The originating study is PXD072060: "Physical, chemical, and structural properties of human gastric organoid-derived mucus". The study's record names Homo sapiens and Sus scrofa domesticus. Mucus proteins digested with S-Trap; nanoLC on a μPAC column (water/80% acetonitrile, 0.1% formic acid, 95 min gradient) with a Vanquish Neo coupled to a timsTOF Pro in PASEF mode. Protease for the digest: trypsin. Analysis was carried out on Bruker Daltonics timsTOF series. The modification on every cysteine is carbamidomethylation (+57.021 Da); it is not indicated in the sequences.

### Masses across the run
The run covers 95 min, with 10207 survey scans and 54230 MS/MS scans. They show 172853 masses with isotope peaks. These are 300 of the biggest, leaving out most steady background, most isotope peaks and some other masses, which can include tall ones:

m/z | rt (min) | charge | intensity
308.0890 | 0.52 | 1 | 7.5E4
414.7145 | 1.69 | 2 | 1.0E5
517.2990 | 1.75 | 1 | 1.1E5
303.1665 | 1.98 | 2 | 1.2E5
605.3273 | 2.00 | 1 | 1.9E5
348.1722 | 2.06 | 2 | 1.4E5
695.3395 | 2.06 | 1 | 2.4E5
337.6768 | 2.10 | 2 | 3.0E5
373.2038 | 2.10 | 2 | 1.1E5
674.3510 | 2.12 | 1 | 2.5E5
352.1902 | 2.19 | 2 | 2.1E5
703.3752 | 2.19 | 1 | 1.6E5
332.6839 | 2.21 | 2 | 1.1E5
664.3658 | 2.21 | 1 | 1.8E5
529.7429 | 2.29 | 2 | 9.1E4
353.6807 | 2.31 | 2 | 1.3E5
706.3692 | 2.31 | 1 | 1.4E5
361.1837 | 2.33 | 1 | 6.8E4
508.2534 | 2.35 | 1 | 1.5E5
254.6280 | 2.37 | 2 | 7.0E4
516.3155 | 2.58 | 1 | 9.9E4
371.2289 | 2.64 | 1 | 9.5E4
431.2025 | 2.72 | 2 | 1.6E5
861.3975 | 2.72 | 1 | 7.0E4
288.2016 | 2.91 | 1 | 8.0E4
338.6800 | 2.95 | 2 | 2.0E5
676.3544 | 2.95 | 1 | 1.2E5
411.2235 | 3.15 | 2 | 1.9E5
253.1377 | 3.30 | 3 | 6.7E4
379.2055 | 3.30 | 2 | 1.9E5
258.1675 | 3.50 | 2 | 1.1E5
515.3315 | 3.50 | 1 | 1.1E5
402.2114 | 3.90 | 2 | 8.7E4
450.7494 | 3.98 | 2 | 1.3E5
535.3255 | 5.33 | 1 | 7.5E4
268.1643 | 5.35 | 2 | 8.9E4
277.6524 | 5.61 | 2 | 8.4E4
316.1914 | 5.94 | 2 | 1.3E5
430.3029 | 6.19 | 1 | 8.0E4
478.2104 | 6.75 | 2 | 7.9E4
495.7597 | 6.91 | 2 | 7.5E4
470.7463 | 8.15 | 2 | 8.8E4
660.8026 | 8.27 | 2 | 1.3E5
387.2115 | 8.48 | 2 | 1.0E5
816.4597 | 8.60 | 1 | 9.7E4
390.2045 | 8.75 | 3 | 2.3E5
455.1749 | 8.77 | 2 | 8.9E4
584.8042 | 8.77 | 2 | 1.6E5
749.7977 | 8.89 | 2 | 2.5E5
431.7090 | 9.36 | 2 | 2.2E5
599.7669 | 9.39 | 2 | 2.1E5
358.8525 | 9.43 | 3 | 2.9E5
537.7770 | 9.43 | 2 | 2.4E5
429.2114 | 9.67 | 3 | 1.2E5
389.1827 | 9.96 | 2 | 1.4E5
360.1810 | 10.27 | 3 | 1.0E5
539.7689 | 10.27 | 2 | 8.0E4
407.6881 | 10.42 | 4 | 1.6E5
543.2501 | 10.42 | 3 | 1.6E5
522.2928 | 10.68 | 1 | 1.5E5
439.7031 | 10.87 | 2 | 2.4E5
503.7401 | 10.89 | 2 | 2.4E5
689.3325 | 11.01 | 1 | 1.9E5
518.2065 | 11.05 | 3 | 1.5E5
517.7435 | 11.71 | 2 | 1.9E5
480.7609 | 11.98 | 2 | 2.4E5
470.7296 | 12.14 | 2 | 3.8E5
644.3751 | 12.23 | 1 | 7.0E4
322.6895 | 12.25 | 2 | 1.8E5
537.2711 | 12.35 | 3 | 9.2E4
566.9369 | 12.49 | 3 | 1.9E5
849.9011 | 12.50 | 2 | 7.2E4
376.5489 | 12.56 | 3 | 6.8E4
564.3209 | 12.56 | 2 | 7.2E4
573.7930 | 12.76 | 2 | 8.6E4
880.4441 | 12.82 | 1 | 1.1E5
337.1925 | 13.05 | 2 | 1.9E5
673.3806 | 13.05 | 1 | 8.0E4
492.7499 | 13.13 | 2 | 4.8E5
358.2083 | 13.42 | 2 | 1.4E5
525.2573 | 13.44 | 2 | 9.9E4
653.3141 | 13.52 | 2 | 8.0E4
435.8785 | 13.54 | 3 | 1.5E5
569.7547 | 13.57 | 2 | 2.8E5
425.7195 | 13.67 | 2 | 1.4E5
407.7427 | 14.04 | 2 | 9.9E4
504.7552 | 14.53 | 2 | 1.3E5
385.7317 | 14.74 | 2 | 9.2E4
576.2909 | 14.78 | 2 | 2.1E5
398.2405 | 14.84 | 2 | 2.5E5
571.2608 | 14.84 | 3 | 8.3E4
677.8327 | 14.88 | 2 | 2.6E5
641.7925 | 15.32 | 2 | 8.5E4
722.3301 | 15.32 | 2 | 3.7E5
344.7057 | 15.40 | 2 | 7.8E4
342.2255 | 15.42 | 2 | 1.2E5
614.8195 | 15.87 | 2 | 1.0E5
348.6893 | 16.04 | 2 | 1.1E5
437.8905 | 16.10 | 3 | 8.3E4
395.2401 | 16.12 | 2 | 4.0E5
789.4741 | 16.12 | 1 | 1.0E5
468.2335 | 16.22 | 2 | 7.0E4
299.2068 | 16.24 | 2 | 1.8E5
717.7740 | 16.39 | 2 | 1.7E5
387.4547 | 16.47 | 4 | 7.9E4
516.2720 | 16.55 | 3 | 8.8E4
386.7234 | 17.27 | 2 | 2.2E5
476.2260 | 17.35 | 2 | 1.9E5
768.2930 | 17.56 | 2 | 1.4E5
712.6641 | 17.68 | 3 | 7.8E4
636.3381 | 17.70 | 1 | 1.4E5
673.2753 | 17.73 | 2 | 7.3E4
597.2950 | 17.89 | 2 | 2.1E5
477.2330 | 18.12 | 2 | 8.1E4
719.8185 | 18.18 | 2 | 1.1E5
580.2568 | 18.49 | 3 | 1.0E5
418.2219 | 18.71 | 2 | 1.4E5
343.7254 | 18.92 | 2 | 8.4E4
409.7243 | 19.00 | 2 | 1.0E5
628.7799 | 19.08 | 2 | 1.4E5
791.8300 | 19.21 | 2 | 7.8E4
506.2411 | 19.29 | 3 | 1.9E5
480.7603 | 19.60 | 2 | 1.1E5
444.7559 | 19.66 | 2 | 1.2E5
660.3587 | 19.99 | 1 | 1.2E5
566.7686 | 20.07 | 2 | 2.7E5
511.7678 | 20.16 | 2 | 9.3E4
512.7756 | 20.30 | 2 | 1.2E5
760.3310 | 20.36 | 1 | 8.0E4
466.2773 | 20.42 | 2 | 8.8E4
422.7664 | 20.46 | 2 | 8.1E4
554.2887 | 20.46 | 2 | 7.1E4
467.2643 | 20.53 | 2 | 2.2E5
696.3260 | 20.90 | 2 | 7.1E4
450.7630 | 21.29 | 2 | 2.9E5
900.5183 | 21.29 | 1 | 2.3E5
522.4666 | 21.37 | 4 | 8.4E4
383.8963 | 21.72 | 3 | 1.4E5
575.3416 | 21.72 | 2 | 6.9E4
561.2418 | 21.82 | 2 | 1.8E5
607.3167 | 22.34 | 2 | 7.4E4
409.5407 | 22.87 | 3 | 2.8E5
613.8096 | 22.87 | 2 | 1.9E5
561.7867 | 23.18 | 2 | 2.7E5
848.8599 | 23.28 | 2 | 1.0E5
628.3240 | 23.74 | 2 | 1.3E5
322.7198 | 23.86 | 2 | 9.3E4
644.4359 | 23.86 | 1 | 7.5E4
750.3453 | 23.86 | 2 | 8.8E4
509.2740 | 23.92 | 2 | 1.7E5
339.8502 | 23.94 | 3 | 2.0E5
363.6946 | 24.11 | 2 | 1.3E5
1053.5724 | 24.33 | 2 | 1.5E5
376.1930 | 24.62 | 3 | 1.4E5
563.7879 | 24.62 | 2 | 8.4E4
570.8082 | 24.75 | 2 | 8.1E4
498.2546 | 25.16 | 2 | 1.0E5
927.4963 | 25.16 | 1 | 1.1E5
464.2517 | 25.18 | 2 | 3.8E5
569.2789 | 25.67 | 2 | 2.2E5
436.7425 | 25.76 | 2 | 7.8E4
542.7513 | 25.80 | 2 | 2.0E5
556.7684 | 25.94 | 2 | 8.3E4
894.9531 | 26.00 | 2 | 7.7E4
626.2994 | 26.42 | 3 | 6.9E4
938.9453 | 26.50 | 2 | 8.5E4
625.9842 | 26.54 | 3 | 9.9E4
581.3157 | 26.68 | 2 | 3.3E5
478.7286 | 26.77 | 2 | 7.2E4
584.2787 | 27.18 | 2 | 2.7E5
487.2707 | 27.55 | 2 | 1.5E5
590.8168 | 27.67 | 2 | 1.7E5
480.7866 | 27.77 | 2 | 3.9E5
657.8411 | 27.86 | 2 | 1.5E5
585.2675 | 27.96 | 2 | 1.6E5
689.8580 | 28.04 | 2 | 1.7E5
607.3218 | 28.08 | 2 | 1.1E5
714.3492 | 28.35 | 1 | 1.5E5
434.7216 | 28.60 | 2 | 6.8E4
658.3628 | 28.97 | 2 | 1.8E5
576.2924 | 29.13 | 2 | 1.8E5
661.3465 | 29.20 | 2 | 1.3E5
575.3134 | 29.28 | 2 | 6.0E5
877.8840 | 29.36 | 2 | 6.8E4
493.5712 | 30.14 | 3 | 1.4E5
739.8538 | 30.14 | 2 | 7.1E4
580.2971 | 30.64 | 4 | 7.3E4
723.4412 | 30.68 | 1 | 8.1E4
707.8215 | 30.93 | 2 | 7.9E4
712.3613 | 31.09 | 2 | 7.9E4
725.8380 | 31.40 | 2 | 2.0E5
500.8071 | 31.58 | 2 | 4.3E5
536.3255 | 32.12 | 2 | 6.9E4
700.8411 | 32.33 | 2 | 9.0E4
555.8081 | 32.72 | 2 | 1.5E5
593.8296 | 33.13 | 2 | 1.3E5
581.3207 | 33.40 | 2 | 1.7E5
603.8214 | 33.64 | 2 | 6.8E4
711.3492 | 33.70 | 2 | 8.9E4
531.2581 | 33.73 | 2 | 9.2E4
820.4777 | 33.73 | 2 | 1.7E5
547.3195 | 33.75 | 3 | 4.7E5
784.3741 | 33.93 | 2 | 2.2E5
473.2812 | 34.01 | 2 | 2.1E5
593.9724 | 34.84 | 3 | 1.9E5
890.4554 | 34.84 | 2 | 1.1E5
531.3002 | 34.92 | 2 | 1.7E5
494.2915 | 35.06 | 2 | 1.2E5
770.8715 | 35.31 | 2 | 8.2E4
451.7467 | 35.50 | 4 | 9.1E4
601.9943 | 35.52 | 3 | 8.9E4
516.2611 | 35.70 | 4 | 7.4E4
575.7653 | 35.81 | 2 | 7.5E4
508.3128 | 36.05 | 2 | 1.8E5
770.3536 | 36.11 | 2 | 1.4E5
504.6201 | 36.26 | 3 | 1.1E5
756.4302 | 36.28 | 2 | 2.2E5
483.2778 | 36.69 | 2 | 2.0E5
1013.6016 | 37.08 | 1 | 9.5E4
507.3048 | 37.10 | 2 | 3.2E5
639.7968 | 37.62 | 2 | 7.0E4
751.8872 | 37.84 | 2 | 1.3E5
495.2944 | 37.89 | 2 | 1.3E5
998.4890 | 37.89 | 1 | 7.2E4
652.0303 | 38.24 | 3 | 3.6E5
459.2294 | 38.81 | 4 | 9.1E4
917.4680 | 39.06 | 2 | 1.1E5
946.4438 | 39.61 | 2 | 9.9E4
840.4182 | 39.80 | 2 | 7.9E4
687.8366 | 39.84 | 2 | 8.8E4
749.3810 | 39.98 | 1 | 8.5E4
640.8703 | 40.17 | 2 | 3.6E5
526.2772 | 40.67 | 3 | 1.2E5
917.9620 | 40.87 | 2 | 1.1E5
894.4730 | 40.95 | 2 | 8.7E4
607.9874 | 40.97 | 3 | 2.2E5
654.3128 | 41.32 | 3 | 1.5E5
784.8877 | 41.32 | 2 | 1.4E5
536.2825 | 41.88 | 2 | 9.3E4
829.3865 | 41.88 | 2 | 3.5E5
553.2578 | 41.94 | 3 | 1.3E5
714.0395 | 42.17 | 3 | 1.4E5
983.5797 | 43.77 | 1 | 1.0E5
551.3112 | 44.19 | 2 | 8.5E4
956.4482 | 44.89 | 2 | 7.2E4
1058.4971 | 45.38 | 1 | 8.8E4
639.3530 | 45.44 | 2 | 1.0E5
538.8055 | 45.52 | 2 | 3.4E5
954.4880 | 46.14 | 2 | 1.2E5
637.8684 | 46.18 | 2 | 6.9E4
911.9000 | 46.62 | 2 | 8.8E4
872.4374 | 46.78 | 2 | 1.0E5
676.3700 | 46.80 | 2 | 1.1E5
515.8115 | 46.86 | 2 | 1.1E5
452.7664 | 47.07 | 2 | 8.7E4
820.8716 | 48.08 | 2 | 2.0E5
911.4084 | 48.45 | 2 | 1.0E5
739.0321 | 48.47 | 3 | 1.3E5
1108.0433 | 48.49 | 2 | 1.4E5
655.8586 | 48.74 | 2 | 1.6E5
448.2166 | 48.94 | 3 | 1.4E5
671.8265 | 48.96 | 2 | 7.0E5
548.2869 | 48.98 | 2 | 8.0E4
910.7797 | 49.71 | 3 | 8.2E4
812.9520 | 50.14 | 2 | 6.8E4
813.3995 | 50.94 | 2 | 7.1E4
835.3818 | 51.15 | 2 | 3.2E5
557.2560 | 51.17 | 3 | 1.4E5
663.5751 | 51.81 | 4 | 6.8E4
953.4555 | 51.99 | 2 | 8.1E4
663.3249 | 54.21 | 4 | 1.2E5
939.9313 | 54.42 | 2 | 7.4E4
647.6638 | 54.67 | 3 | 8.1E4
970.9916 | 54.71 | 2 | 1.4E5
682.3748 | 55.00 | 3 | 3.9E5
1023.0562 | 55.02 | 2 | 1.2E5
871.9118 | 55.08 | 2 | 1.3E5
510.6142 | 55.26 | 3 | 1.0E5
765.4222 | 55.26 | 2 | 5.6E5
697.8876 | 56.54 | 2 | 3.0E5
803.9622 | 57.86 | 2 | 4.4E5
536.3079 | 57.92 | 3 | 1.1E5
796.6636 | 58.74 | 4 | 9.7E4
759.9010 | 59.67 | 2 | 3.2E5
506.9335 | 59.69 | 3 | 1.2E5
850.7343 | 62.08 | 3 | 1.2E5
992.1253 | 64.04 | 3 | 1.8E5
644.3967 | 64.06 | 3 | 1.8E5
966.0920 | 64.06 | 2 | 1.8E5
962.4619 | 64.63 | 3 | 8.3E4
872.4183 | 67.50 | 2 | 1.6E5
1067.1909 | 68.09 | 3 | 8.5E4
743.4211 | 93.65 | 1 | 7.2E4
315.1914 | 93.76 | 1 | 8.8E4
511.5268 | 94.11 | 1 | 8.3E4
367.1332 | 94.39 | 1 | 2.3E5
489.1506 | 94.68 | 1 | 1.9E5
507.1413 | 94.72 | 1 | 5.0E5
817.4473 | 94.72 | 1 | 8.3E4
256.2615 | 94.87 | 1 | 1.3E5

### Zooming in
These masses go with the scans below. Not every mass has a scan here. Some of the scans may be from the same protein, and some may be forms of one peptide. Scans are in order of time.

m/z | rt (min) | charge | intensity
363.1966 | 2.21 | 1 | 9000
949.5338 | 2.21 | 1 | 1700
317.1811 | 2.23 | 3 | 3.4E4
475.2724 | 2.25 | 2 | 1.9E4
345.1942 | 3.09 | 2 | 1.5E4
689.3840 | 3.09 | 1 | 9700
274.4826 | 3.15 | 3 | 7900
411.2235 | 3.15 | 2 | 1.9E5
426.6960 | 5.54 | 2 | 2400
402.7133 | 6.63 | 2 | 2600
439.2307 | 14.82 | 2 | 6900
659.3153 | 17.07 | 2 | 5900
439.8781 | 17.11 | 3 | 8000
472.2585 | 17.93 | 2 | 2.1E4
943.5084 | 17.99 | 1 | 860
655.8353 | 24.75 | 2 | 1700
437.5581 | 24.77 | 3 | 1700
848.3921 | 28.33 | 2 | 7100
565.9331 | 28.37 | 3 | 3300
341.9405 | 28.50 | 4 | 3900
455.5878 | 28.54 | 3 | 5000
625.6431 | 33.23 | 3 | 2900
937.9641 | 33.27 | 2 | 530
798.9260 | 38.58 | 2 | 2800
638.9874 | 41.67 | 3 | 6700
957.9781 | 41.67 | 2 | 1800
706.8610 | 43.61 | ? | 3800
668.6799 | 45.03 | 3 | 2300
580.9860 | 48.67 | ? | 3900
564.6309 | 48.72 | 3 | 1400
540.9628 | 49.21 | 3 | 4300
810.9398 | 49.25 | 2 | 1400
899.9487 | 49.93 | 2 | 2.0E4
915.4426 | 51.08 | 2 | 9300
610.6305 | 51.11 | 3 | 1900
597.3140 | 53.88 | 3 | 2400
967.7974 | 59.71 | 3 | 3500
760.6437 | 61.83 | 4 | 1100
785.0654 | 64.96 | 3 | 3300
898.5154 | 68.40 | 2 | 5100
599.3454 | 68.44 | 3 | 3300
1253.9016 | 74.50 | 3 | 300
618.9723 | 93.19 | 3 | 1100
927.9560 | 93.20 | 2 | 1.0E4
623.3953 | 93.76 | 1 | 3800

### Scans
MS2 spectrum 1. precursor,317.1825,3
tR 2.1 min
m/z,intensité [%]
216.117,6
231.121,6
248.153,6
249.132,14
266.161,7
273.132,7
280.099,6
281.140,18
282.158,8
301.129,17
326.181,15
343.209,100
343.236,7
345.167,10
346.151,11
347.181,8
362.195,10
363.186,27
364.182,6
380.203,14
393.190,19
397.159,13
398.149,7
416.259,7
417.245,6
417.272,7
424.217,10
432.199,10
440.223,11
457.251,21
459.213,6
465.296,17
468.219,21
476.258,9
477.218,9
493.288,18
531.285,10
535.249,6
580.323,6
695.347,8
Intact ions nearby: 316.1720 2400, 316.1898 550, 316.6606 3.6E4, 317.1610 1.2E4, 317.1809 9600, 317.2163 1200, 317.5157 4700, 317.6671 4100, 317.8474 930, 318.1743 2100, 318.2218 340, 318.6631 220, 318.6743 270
Assignments: 343.209 y3, 457.251 y4, 493.288 b4, 465.296 a4, 326.181 y3-NH3, 249.132 b2-NH3, 380.203 b3, 440.223 y4-NH3, 362.195 b3-H2O, 476.258 b4-NH3, 266.161 b2, 248.153 b2-H2O
Candidate sequences:
#1 KHNLNPAR	strong, 95%
Source protein: Pepsin A-3 (PGA3, P0DJD8) (or a close relative)

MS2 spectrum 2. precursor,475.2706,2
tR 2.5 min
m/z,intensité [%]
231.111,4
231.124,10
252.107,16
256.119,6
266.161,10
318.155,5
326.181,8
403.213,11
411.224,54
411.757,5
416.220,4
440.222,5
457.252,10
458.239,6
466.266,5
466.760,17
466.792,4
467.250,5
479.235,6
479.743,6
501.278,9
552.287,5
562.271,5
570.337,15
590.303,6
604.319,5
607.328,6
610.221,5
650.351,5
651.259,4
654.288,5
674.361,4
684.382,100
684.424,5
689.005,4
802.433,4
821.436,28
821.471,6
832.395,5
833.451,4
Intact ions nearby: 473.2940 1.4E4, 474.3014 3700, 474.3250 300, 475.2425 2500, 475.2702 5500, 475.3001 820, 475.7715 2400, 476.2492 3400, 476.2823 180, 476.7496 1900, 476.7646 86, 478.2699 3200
Assignments: 684.382 y6, 411.224 y7^2, 821.436 y7, 466.760 prec-NH3^2, 252.107 int(HN), 570.337 y5, 457.252 y4, 266.161 b2, 326.181 y3-NH3, 590.303 b5-NH3, 607.328 b5, 479.235 int(HNLN), 440.222 y4-NH3, 466.266 prec-H2O^2
Candidate sequences:
#1 KHNLNPAR	very strong, 99%
Source protein: Pepsin A-3 (PGA3, P0DJD8) (or a close relative)

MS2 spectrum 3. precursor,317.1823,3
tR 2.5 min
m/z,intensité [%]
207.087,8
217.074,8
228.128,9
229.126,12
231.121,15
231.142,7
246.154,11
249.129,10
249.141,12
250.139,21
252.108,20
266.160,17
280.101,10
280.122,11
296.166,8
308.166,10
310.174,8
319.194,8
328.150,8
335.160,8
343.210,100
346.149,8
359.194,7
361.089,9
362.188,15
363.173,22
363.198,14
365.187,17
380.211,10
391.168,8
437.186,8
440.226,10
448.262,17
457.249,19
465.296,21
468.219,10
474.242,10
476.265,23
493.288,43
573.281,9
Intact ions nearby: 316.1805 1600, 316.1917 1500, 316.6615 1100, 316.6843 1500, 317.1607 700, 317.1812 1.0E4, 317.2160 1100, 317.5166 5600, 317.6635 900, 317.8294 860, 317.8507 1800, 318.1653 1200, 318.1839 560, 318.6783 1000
Same precursor as scan 1 and at about the same time. Shared peaks include that scan's b2, b3, b4, y3 and y4.
Assignments: 343.210 y3, 493.288 b4, 476.265 b4-NH3, 363.173 b3-NH3, 252.108 int(HN), 457.249 y4, 266.160 b2, 362.188 b3-H2O, 229.126 y4^2, 246.154 y2, 440.226 y4-NH3, 380.211 b3, 249.129 b2-NH3
Candidate sequences:
#1 KHNLNPAR	very strong, 98%
Source protein: Pepsin A-3 (PGA3, P0DJD8) (or a close relative)

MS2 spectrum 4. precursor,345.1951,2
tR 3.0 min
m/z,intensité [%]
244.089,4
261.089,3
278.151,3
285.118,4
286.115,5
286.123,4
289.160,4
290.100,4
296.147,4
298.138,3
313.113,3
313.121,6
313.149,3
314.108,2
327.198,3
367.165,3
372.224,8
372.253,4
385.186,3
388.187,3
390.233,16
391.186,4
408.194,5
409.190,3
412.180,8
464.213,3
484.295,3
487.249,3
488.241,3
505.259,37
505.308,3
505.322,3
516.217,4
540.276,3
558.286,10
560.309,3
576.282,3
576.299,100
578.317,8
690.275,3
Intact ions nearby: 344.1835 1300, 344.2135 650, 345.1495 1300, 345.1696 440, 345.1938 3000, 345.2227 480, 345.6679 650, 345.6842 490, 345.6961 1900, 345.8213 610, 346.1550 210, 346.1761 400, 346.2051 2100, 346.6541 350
Assignments: 576.299 y6, 505.259 y5, 390.233 y4, 558.286 y6-H2O, 372.224 y4-H2O, 487.249 y5-H2O, 488.241 y5-NH3
Candidate sequences:
#1 IADGSVK	strong, 95%
Source protein: Aldo-keto reductase family 1 member C3 (AKR1C3, P42330) (or a close relative)

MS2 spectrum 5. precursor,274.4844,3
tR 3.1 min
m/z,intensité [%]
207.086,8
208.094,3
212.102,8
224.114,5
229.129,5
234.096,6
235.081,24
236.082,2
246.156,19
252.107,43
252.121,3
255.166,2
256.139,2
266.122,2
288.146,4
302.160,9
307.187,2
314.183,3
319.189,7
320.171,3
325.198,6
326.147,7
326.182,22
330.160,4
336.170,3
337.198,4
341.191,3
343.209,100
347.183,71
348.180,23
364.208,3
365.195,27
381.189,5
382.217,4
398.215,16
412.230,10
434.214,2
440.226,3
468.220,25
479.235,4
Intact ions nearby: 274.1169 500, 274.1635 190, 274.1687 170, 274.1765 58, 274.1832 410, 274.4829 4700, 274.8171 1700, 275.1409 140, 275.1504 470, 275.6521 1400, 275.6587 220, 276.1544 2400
Relative to scan 3, the neutral mass is about 128.09 Da lighter. Recurring here: scan 3's y2, y3 and y4^2. Moved by the same mass: that scan's b4 to 365.195 (b3 here).
Assignments: 343.209 y3, 347.183 b3-H2O, 252.107 b2, 365.195 b3, 235.081 b2-NH3, 326.182 y3-NH3, 246.156 y2, 212.102 int(NP), 325.198 y3-H2O, 234.096 b2-H2O, 224.114 a2, 229.129 y4^2, 479.235 b4, 337.198 a3, 440.226 y4-NH3, 236.082 b2-NH3 M+1
Candidate sequences:
#1 HNLNPAR	strong, 90%
Source protein: Pepsin A-3 (PGA3, P0DJD8) (or a close relative)

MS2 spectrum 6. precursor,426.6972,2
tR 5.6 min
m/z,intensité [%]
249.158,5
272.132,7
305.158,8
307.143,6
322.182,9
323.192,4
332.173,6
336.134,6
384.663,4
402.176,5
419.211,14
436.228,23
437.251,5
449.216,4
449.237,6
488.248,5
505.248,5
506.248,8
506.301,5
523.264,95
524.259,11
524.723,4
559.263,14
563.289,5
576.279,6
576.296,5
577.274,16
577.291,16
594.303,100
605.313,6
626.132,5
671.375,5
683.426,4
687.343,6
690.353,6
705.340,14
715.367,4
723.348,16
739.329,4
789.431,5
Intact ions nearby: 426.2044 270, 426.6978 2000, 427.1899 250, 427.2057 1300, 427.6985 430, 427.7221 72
Assignments: 594.303 y5, 523.264 y4, 436.228 y3, 723.348 y6, 577.274 y5-NH3, 705.340 y6-H2O, 419.211 y3-NH3, 322.182 y2, 305.158 y2-NH3, 576.296 y5-H2O, 505.248 y4-H2O
Candidate sequences:
#1 EEASNFR	very strong, 99%
Source protein: Proteasome subunit alpha type-3 (PSMA3, P25788)

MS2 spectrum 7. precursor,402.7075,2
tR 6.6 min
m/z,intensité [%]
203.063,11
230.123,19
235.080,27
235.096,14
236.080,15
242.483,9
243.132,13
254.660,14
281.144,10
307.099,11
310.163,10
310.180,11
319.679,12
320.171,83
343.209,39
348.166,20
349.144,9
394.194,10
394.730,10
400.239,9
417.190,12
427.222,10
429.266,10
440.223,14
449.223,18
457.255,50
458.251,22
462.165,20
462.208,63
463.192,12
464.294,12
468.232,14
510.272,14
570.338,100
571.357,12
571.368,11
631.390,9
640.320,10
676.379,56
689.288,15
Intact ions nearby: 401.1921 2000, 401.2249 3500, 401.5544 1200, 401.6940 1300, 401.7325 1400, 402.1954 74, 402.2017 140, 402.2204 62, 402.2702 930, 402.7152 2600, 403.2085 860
Assignments: nothing assigned
Candidate sequences: unidentified

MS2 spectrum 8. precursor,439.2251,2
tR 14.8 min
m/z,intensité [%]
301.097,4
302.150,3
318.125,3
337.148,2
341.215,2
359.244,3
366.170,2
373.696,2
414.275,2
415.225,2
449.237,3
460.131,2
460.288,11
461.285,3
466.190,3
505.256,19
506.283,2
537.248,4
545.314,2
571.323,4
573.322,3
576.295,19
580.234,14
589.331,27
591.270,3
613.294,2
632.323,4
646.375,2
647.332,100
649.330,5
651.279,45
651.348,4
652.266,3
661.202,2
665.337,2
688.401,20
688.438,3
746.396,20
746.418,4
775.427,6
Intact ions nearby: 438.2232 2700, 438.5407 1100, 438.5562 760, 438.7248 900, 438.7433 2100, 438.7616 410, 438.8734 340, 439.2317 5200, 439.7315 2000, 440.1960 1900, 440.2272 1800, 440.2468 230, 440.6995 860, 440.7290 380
Assignments: 647.332 y6, 746.396 y7, 505.256 y4, 576.295 y5, 318.125 y2-NH3, 302.150 b3, 373.696 y7^2
Candidate sequences:
#1 MVAAGICR	very strong, 99%
Source protein: Alcohol dehydrogenase 1C (ADH1C, P00326)

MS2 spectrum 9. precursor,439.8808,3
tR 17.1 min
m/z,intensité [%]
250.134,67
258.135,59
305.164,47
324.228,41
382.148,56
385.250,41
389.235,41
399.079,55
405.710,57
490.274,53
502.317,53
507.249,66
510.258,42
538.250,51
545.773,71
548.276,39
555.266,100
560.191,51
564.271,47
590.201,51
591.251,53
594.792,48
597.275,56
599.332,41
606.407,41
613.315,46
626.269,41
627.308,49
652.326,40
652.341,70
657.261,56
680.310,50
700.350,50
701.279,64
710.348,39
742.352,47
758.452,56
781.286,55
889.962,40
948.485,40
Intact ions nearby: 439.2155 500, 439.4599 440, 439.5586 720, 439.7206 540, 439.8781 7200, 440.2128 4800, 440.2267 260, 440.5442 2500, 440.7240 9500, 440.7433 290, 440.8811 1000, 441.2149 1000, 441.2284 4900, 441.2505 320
Assignments: 507.249 b4, 538.250 y9^2, 594.792 y10^2, 564.271 y5-NH3, 510.258 y4, 710.348 y6
Candidate sequences:
#1 ELTYTEATFDK	strong, 90%
Source protein: Cytosolic phospholipase A2 epsilon (PLA2G4E, Q3MJ16)

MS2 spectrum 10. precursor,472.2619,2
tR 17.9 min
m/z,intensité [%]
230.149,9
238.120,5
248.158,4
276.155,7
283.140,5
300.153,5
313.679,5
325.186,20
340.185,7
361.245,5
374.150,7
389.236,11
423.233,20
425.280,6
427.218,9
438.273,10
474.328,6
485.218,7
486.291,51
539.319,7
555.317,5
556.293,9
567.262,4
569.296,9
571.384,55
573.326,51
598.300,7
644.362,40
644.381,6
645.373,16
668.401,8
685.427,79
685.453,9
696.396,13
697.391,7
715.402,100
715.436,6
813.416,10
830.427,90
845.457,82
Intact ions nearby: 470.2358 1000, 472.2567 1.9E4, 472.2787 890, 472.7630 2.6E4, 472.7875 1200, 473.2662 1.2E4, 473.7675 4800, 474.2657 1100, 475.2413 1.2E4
Assignments: 715.402 y7, 830.427 y8, 486.291 y4, 573.326 y5, 644.362 y6, 389.236 y3, 556.293 y5-NH3, 427.218 int(SPLE), 276.155 y2, 340.185 int(PLE), 697.391 y7-H2O, 555.317 y5-H2O, 313.679 y6-H2O^2, 300.153 b3
Candidate sequences:
#1 IDAASPLEK	very strong, 99%
Source protein: Alcohol dehydrogenase 1C (ADH1C, P00326) (or a close relative)
Likely interfering peptide: VCNPIITK, charge 2, m/z 472.76; its peaks: 248.158 y2, 361.245 y3, 374.150 b3, 474.328 y4, 571.384 y5, 685.427 y6, 845.457 y7

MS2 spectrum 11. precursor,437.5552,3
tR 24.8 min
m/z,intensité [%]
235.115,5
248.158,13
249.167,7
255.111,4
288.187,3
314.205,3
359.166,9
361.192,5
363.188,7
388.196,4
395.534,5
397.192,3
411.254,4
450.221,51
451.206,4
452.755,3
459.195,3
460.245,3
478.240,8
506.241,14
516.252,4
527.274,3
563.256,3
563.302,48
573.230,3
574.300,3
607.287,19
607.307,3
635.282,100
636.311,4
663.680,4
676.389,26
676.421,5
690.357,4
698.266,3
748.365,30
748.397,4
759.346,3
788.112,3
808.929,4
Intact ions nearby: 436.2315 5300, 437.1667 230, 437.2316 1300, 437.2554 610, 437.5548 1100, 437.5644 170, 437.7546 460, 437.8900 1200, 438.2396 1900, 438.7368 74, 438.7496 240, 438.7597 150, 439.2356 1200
Assignments: 635.282 b5, 450.221 y4, 563.302 y5, 748.365 b6, 676.389 y6, 607.287 a5, 506.241 b4, 248.158 y2, 359.166 b3, 478.240 a4, 363.188 y3
Candidate sequences:
#1 SRDFEIISDTK	strong, 90%
Source protein: ATP-binding cassette sub-family C member 3 (ABCC3, O15438)

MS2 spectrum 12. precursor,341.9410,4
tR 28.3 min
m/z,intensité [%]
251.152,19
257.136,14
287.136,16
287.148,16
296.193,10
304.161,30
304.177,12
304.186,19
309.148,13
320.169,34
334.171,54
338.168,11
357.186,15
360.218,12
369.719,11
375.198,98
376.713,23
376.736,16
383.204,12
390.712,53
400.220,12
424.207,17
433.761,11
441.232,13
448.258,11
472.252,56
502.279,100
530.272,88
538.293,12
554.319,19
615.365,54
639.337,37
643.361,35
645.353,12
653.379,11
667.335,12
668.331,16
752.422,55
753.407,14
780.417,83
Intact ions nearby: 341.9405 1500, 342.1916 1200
Assignments: 375.198 y3, 530.272 int(FRPE), 780.417 b6, 472.252 y4, 752.422 a6, 390.712 b6^2, 304.161 y2, 251.152 b2, 554.319 b4, 287.136 y2-NH3, 357.186 y3-H2O, 383.204 int(RPE), 538.293 int(HFRP)
Candidate sequences:
#1 IHFRPELPAER	very strong, 99%
Source protein: Amine oxidase [flavin-containing] A (MAOA, P21397)

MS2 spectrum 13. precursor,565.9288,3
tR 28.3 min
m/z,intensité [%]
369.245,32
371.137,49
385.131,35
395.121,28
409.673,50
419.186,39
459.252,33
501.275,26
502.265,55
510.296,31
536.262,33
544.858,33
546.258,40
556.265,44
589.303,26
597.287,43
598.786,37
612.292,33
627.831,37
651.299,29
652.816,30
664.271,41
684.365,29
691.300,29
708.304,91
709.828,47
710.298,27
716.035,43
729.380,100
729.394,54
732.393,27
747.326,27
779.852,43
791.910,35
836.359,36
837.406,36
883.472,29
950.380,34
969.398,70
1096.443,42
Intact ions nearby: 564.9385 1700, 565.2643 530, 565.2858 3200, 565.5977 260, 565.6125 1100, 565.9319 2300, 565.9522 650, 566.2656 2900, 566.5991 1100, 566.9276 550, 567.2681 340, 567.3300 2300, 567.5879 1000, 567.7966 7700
Assignments: 729.380 b8, 708.304 y6, 409.673 y7-H2O^2, 1096.443 y9, 836.359 y7, 950.380 y8-NH3, 691.300 y12^2, 501.275 b6
Candidate sequences:
#1 ISGGSVVEMQGDEMTR	strong, 90%
Source protein: Isocitrate dehydrogenase [NADP] cytoplasmic (IDH1, O75874)

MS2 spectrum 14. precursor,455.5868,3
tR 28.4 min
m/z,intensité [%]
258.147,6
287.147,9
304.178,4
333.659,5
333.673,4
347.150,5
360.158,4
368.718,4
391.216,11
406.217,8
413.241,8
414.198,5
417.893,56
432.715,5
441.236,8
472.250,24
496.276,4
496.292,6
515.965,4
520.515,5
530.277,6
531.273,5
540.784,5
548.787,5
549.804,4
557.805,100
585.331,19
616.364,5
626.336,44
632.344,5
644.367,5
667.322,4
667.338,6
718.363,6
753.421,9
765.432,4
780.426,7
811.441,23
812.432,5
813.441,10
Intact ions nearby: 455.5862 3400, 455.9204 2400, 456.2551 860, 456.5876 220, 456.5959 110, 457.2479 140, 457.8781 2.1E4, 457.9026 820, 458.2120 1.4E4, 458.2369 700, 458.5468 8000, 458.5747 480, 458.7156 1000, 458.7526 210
Assignments: 557.805 y9^2, 417.893 y10^3, 626.336 y10^2, 472.250 y4, 811.441 y7, 585.331 y5, 441.236 int(HFR), 406.217 y7^2, 780.426 b6, 530.277 int(FRPE), 496.292 int(RPEL), 304.178 int(FR)
Candidate sequences:
#1 IHFRPELPAER	very strong, 99%
Source protein: Amine oxidase [flavin-containing] A (MAOA, P21397)

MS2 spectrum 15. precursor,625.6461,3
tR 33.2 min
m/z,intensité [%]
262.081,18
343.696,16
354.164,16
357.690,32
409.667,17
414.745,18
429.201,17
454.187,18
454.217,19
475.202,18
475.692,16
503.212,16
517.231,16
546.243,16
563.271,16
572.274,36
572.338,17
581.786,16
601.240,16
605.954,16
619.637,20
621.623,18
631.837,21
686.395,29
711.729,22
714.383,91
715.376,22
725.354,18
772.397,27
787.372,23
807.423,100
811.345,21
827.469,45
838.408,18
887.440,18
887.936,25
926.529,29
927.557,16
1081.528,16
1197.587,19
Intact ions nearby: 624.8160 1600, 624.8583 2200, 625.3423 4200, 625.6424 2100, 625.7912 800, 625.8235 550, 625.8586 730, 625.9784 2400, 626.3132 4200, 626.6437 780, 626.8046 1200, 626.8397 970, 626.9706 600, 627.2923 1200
Assignments: 807.423 y14^2, 714.383 y6, 827.469 y7, 572.274 b10-H2O^2, 357.690 y6^2, 926.529 y8, 887.936 y15^2 M+1, 619.637 prec-H2O^3, 887.440 y15^2, 262.081 b2, 475.202 b8^2
Candidate sequences:
#1 TCAYTNHTVLPEALER	strong, 90%
Source protein: Glycogen phosphorylase, brain form (PYGB, P11216) (or a close relative)

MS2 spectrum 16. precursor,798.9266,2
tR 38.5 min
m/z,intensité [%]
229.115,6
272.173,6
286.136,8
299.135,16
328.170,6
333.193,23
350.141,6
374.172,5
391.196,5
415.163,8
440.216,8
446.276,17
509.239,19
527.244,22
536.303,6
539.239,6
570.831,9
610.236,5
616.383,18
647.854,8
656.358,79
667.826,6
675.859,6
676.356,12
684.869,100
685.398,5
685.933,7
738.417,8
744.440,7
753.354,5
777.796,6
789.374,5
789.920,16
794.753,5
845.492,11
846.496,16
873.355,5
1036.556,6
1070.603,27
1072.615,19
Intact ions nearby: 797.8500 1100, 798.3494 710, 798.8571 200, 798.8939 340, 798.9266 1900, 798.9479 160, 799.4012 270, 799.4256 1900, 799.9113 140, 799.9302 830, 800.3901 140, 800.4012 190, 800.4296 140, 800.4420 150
Assignments: 684.869 y13^2, 656.358 y12^2, 1070.603 y9, 333.193 y2, 527.244 b6, 509.239 b6-H2O, 616.383 y5, 446.276 y3, 299.135 int(GPGS), 789.920 prec-H2O^2, 676.356 y13-NH3^2, 845.492 y7, 440.216 b5, 286.136 b3, 647.854 y12-NH3^2, 744.440 y6, 675.859 y13-H2O^2, 229.115 b2
Candidate sequences:
#1 DLGPGSPQTQGIIWK	very strong, 99%
Source protein: Calpain-8 (CAPN8, A6NHC0)

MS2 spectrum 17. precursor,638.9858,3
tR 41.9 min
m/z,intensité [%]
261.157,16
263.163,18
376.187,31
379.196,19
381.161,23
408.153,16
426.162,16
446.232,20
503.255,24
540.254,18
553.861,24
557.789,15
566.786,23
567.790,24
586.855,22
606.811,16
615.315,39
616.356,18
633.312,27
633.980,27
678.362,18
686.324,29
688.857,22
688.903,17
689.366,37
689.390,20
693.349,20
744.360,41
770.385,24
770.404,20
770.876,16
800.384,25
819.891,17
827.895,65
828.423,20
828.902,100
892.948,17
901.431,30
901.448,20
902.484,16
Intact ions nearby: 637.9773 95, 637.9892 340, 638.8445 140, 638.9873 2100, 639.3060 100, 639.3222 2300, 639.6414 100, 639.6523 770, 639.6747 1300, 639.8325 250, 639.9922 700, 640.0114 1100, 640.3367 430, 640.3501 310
Assignments: 827.895 y14^2, 744.360 y7, 615.315 y11^2, 376.187 b3, 901.431 y15^2, 686.324 b5, 633.312 prec-NH3^3, 770.385 y13^2, 566.786 y10^2, 688.857 y12^2, 446.232 y4, 261.157 b2, 426.162 int(FDY), 606.811 y11-NH3^2, 557.789 y10-H2O^2
Candidate sequences:
#1 LFDYFPKPYPNSEAAR	very strong, 99%
Source protein: Cytochrome c1, heme protein, mitochondrial (CYC1, P08574)

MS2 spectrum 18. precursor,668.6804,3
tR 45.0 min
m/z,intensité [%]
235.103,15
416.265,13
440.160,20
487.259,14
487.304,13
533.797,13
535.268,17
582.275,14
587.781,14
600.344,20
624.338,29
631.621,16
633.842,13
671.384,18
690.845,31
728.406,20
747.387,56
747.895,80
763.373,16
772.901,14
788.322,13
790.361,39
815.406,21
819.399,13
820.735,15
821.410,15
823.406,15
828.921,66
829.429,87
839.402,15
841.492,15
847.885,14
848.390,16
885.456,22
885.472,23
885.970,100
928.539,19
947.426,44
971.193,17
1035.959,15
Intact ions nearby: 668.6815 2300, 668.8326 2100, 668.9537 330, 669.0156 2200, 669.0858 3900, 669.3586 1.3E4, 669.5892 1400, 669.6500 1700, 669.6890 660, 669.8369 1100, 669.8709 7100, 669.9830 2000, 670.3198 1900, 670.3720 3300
Assignments: 829.429 y16^2 M+1, 747.895 y15^2 M+1, 828.921 y16^2, 747.387 y15^2, 690.845 y14^2, 624.338 b5, 885.456 y17^2, 600.344 y6, 728.406 y8, 928.539 y10, 671.384 y7, 235.103 b2, 841.492 y9, 487.259 y5, 582.275 b10^2
Candidate sequences:
#1 AYLYLDEAHSIGALGPTGR	very strong, 99%
Source protein: Serine palmitoyltransferase 2 (SPTLC2, O15270)

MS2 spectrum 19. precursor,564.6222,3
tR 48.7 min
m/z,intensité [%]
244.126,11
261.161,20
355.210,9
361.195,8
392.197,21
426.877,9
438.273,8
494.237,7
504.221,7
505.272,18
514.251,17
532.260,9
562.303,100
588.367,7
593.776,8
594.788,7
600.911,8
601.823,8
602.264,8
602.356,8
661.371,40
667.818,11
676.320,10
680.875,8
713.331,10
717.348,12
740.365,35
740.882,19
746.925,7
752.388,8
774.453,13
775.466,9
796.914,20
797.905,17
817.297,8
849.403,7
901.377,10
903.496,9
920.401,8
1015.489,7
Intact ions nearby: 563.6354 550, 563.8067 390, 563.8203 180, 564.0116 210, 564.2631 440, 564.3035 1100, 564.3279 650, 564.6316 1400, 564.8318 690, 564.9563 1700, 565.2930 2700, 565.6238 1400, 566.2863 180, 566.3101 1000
Assignments: 562.303 y5, 661.371 y6, 392.197 y3, 261.161 y2, 514.251 b5-H2O, 774.453 y7, 244.126 y2-NH3, 901.377 b8-NH3, 903.496 y8, 532.260 b5
Candidate sequences:
#1 SETITEQELVGLMNK	very strong, 99%
Source protein: Carbonyl reductase (NADPH) (A0A8W4FJK6, Sus scrofa)

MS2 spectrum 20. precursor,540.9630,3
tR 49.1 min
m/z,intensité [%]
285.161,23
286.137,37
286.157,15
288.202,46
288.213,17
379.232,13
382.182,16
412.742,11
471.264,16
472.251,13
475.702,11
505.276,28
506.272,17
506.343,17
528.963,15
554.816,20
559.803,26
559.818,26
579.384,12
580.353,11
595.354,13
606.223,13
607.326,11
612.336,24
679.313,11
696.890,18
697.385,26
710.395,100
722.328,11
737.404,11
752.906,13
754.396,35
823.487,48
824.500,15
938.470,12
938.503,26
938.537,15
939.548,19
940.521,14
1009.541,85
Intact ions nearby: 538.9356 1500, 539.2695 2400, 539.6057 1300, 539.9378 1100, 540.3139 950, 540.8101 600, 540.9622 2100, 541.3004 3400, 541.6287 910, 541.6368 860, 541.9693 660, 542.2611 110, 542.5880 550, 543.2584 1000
Assignments: 710.395 y6, 1009.541 y9, 823.487 y7, 288.202 y2, 286.137 b3, 754.396 y14^2, 505.276 y9^2, 938.503 y8, 612.336 b6, 554.816 y10^2, 696.890 y13^2
Candidate sequences:
#1 IDGLNVADIGLHDLR	very strong, 99%
Source protein: ATP-binding cassette sub-family C member 3 (ABCC3, O15438)

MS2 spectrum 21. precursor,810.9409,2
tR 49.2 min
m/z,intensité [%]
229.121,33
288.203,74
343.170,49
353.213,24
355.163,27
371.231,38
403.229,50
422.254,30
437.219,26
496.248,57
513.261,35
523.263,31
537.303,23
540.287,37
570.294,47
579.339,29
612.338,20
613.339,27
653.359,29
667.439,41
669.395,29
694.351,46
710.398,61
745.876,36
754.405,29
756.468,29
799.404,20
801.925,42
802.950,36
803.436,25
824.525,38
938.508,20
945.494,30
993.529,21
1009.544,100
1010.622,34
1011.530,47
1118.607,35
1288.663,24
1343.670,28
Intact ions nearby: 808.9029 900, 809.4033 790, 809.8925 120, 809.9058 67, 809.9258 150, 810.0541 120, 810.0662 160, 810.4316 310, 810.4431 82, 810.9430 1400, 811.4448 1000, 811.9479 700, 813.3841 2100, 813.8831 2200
Same neutral mass as scan 20, at another charge and at about the same time. Recurring here: scan 20's b6, y2, y6, y8, y9 and y14^2.
Assignments: 1009.544 y9, 288.203 y2, 710.398 y6, 496.248 b5-NH3, 403.229 y3, 801.925 prec-H2O^2, 540.287 y4, 745.876 y14-NH3^2, 513.261 b5, 229.121 b2, 523.263 y4-NH3, 754.405 y14^2, 938.508 y8, 612.338 b6
Candidate sequences:
#1 IDGLNVADIGLHDLR	very strong, 99%
Source protein: ATP-binding cassette sub-family C member 3 (ABCC3, O15438)

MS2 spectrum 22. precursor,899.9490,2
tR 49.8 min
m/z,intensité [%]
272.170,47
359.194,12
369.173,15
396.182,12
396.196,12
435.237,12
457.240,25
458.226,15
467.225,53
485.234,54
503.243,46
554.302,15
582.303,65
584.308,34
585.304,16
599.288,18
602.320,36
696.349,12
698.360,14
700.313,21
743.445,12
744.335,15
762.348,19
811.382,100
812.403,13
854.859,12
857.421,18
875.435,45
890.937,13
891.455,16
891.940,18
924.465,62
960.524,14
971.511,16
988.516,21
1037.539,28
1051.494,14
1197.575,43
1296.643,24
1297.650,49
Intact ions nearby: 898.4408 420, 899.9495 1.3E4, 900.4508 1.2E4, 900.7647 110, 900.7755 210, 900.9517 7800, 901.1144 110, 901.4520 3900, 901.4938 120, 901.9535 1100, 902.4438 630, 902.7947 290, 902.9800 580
Assignments: nothing assigned
Candidate sequences: not identified

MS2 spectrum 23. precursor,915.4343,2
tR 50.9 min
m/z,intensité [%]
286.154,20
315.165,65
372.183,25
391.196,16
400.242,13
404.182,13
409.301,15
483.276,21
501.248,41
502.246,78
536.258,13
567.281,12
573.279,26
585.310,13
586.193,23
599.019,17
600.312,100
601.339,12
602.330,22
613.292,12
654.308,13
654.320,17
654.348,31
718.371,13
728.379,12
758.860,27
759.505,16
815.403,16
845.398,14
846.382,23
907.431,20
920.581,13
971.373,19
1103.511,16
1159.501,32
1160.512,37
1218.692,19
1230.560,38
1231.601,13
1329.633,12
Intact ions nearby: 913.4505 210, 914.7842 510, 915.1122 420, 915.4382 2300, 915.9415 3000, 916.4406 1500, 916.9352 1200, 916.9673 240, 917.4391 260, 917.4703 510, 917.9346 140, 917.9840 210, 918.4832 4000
Assignments: 600.312 b5, 315.165 b3, 501.248 b4, 1230.560 y11, 1160.512 y10 M+1, 1159.501 y10, 654.320 b6-NH3, 845.398 y6, 728.379 b7, 1329.633 y12
Candidate sequences:
#1 SNIWVAGDAACFYDIK	strong, 90%
Source protein: Apoptosis-inducing factor 1, mitochondrial (AIFM1, O95831)

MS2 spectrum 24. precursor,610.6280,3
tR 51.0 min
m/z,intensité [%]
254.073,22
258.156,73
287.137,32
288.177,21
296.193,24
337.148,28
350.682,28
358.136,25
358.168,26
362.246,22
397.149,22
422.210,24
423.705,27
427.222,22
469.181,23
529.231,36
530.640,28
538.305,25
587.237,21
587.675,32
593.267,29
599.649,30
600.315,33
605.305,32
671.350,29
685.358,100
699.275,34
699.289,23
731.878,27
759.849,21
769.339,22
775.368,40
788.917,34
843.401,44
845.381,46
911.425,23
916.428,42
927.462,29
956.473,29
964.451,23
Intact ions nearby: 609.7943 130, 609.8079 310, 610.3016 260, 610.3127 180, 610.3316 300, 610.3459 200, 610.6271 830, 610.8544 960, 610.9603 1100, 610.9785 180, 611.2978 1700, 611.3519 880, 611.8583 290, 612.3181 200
Assignments: 685.358 y5, 845.381 y6, 843.401 b8, 916.428 y7, 600.315 b5, 671.350 b6
Candidate sequences:
#1 SNIWVAGDAACFYDIK	strong, 90%
Source protein: Apoptosis-inducing factor 1, mitochondrial (AIFM1, O95831)

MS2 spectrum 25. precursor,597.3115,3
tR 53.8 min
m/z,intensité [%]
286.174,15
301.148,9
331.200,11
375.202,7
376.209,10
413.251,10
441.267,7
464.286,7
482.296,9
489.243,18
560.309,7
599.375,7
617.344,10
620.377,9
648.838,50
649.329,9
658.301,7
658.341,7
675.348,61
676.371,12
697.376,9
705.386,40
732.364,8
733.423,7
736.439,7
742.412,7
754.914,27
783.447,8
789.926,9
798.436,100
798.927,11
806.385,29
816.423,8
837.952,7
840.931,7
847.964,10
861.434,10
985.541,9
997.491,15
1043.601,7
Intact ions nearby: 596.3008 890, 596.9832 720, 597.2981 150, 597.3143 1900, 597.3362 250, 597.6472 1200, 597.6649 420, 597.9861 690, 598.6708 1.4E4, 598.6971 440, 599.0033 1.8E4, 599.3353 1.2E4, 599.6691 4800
Assignments: 675.348 y6, 806.385 y7, 489.243 y4, 816.423 y15^2, 658.341 b7
Candidate sequences:
#1 ASTVGEIVNLMSVDAQR	strong, 90%
Source protein: ATP-binding cassette sub-family C member 3 (ABCC3, O15438)

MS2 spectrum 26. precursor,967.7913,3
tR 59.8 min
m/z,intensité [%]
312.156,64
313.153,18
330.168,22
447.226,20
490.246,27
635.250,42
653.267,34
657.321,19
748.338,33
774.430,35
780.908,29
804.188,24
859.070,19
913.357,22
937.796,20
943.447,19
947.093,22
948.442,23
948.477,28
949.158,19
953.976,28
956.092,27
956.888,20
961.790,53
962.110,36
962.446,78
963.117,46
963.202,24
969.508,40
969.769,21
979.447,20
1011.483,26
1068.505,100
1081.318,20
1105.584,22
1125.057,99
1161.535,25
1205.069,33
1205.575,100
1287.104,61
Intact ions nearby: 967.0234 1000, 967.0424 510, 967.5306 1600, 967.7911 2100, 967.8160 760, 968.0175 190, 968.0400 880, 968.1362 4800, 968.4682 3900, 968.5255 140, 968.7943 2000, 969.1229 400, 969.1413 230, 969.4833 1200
Assignments: 1068.505 y18^2, 1125.057 y19^2, 962.446 prec-NH3^3 M+1, 312.156 b3-H2O, 961.790 prec-H2O^3, 635.250 b5-H2O, 962.110 prec-NH3^3, 774.430 y13^2, 653.267 b5, 748.338 b6-H2O, 1205.069 y20^2, 953.976 y16^2, 490.246 y4-NH3, 1011.483 y17^2, 330.168 b3, 1105.584 y9
Candidate sequences:
#1 ETVYCLNDDDETEVLKEDIIQGFR	strong, 90%
Source protein: X-ray repair cross-complementing protein 5 (XRCC5, P13010)

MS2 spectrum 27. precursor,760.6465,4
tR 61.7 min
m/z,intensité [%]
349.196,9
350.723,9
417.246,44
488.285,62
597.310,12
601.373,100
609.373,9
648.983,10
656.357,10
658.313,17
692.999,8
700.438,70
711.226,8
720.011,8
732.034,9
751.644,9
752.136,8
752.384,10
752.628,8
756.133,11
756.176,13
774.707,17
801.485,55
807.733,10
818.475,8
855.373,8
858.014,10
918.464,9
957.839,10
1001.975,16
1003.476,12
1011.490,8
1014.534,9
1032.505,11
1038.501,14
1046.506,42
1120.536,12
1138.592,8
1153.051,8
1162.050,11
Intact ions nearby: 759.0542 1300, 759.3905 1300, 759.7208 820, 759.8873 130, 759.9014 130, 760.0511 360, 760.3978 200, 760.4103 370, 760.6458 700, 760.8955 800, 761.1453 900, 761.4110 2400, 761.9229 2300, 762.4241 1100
Assignments: 601.373 y5, 801.485 y7, 1046.506 b22^2, 756.133 prec-H2O^4
Candidate sequences:
#1 FQAAGAAQATPSHVGDQPGGRSFSLRAQVK	weak, 60%
#2 something unlisted	weak, 40%
Source protein: LIM domain containing 2 (LIMD2, A0A8D1L221, Sus scrofa), if the peptide is right

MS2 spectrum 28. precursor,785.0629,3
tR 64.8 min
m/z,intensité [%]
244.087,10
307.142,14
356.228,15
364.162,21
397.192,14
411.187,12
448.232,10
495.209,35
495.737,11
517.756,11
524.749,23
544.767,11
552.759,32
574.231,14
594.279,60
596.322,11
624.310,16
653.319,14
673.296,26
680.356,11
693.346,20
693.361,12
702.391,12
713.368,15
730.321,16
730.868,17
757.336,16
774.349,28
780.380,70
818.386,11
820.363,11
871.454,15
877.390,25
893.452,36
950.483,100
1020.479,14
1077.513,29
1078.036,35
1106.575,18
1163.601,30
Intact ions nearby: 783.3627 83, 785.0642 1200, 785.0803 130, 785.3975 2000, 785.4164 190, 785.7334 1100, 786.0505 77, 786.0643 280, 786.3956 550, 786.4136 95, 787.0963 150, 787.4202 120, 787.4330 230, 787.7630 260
Assignments: 950.483 y9, 780.380 y7, 594.279 y5, 893.452 y8, 495.209 y4, 1163.601 y12, 1077.513 b11, 774.349 b8, 364.162 y3, 693.346 y6, 1106.575 y11, 307.142 y2, 574.231 int(PGSTCA), 1020.479 b10
Candidate sequences:
#1 VTPGSTCAVFGLGGVGLSVVMGCK	very strong, 99%
Source protein: Alcohol dehydrogenase 1C (ADH1C, P00326) (or a close relative)

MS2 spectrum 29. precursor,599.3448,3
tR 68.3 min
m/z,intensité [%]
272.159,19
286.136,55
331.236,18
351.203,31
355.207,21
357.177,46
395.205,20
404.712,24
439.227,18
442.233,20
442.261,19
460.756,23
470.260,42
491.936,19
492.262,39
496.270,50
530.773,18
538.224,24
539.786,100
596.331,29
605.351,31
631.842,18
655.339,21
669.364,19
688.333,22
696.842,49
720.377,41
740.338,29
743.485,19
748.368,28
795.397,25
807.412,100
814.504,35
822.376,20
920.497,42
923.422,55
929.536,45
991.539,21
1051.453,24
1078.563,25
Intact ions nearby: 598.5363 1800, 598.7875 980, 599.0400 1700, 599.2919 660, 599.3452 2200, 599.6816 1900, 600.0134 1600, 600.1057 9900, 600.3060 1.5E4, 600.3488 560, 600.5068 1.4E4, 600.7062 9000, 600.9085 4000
Assignments: 286.136 b3, 357.177 b4, 929.536 y9, 470.260 b5, 814.504 y8, 655.339 b8, 331.236 y3
Candidate sequences:
#1 DVAAIAGGLVDAEALVALK	strong, 90%
Source protein: NADH-ubiquinone oxidoreductase 75 kDa subunit, mitochondrial (NDUFS1, P28331)
Likely interfering peptide: VADALTNAVAHVDDMPNALSALSDLHAHK, charge 5, m/z 600.10; its peaks: 355.207 y3, 605.351 y5, 720.377 y6, 807.412 y7, 920.497 y8, 1078.563 y10

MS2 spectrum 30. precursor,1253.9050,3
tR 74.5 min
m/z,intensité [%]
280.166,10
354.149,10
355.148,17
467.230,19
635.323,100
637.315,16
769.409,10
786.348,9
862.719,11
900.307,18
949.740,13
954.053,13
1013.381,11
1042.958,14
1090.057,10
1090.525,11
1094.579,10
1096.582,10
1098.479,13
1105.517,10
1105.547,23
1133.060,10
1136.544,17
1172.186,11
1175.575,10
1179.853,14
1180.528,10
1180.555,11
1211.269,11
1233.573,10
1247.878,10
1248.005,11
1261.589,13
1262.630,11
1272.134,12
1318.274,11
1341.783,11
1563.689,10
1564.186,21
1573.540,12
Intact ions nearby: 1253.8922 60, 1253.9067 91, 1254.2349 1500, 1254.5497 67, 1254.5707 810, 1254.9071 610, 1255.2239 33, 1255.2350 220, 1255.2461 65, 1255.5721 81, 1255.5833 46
Assignments: 635.323 y6, 467.230 y4, 900.307 b7, 1013.381 b8, 354.149 y3, 1247.878 prec-H2O^3, 1094.579 y21^2
Candidate sequences:
#1 DYCGCMIIEDEDAPISITLDDTKPDGSLPAIMGF	weak, 60%
#2 something unlisted	weak, 40%
Source protein: Amine oxidase [flavin-containing] A (MAOA, P21397), if the peptide is right

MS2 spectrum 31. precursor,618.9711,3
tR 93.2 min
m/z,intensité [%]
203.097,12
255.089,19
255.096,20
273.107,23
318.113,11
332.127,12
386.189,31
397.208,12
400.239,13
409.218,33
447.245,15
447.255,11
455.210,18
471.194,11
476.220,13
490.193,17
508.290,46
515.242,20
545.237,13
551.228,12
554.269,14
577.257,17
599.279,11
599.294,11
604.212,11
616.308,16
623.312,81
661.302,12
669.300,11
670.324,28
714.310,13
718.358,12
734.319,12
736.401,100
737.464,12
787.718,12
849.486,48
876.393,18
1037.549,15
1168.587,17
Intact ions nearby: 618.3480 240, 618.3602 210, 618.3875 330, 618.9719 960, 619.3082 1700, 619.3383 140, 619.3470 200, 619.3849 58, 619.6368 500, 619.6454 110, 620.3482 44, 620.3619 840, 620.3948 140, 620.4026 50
Assignments: 736.401 y6, 623.312 y5, 849.486 y7, 508.290 y4, 409.218 y3, 386.189 b3, 273.107 b2, 515.242 b4, 255.096 b2-H2O, 1168.587 y10, 1037.549 y9, 669.300 b6-H2O
Candidate sequences:
#1 (ac)-TELETAMGMIIDVFSR	very strong, 99%
Source protein: Protein S100-P (S100P, P25815)

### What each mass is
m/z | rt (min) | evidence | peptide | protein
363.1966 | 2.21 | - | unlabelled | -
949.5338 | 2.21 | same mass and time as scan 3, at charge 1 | KHNLNPAR | PGA3 (or a close relative)
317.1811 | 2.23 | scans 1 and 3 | KHNLNPAR | PGA3 (or a close relative)
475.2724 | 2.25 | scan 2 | KHNLNPAR | PGA3 (or a close relative)
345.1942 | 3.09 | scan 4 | IADGSVK | AKR1C3 (or a close relative)
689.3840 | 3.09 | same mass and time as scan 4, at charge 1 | IADGSVK | AKR1C3 (or a close relative)
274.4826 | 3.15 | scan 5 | HNLNPAR | PGA3 (or a close relative)
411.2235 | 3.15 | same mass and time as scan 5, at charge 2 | HNLNPAR | PGA3 (or a close relative)
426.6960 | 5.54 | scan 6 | EEASNFR | PSMA3
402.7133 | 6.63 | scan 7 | unlabelled | -
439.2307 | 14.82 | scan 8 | MVAAGICR | ADH1C
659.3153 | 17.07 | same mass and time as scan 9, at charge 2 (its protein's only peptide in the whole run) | ELTYTEATFDK | PLA2G4E (rests on one peptide)
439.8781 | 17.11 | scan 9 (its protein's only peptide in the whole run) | ELTYTEATFDK | PLA2G4E (rests on one peptide)
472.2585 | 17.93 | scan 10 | IDAASPLEK | ADH1C (or a close relative)
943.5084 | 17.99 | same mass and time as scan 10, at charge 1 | IDAASPLEK | ADH1C (or a close relative)
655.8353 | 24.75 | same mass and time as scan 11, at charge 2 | SRDFEIISDTK | ABCC3
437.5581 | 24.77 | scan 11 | SRDFEIISDTK | ABCC3
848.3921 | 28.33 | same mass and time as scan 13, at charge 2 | ISGGSVVEMQGDEMTR | IDH1
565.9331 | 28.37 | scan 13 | ISGGSVVEMQGDEMTR | IDH1
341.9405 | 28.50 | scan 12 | IHFRPELPAER | MAOA
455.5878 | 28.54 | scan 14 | IHFRPELPAER | MAOA
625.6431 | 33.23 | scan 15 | TCAYTNHTVLPEALER | PYGB (or a close relative)
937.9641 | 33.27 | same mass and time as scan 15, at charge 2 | TCAYTNHTVLPEALER | PYGB (or a close relative)
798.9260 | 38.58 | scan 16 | DLGPGSPQTQGIIWK | CAPN8
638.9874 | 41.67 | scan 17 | LFDYFPKPYPNSEAAR | CYC1
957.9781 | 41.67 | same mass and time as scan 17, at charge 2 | LFDYFPKPYPNSEAAR | CYC1
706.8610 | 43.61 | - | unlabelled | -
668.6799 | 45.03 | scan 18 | AYLYLDEAHSIGALGPTGR | SPTLC2
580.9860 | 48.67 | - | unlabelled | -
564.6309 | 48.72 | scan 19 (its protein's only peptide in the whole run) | SETITEQELVGLMNK | Carbonyl reductase (NADPH) (A0A8W4FJK6) (rests on one peptide)
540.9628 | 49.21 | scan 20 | IDGLNVADIGLHDLR | ABCC3
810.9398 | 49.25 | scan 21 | IDGLNVADIGLHDLR | ABCC3
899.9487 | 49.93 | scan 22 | unlabelled | -
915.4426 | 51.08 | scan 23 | SNIWVAGDAACFYDIK | AIFM1
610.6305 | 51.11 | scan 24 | SNIWVAGDAACFYDIK | AIFM1
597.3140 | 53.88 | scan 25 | ASTVGEIVNLMSVDAQR | ABCC3
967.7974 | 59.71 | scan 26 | ETVYCLNDDDETEVLKEDIIQGFR | XRCC5
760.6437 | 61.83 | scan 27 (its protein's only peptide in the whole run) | FQAAGAAQATPSHVGDQPGGRSFSLRAQVK (uncertain) | LIMD2, if the peptide is right (rests on one peptide)
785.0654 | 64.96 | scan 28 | VTPGSTCAVFGLGGVGLSVVMGCK | ADH1C (or a close relative)
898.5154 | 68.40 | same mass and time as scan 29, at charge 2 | DVAAIAGGLVDAEALVALK | NDUFS1
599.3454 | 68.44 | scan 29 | DVAAIAGGLVDAEALVALK | NDUFS1
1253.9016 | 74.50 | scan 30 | DYCGCMIIEDEDAPISITLDDTKPDGSLPAIMGF (uncertain) | MAOA, if the peptide is right
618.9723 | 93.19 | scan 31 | (ac)-TELETAMGMIIDVFSR | S100P
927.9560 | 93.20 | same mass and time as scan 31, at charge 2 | (ac)-TELETAMGMIIDVFSR | S100P
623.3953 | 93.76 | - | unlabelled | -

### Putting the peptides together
- Scans 1, 2, 3 and 5: 2 peptides of Pepsin A-3 (PGA3, P0DJD8). These scans cover residues 44-51 of its 388 residues. Each could also come from a close relative.
- Scans 8, 10 and 28: 3 peptides of Alcohol dehydrogenase 1C (ADH1C, P00326). These scans cover residues 41-48, 161-169 and 190-213 of its 375 residues. 2 of the peptides could also come from a close relative.
- Scans 11, 20, 21 and 25: 3 peptides of ATP-binding cassette sub-family C member 3 (ABCC3, O15438). These scans cover residues 403-419, 1167-1177 and 1349-1363 of its 1527 residues.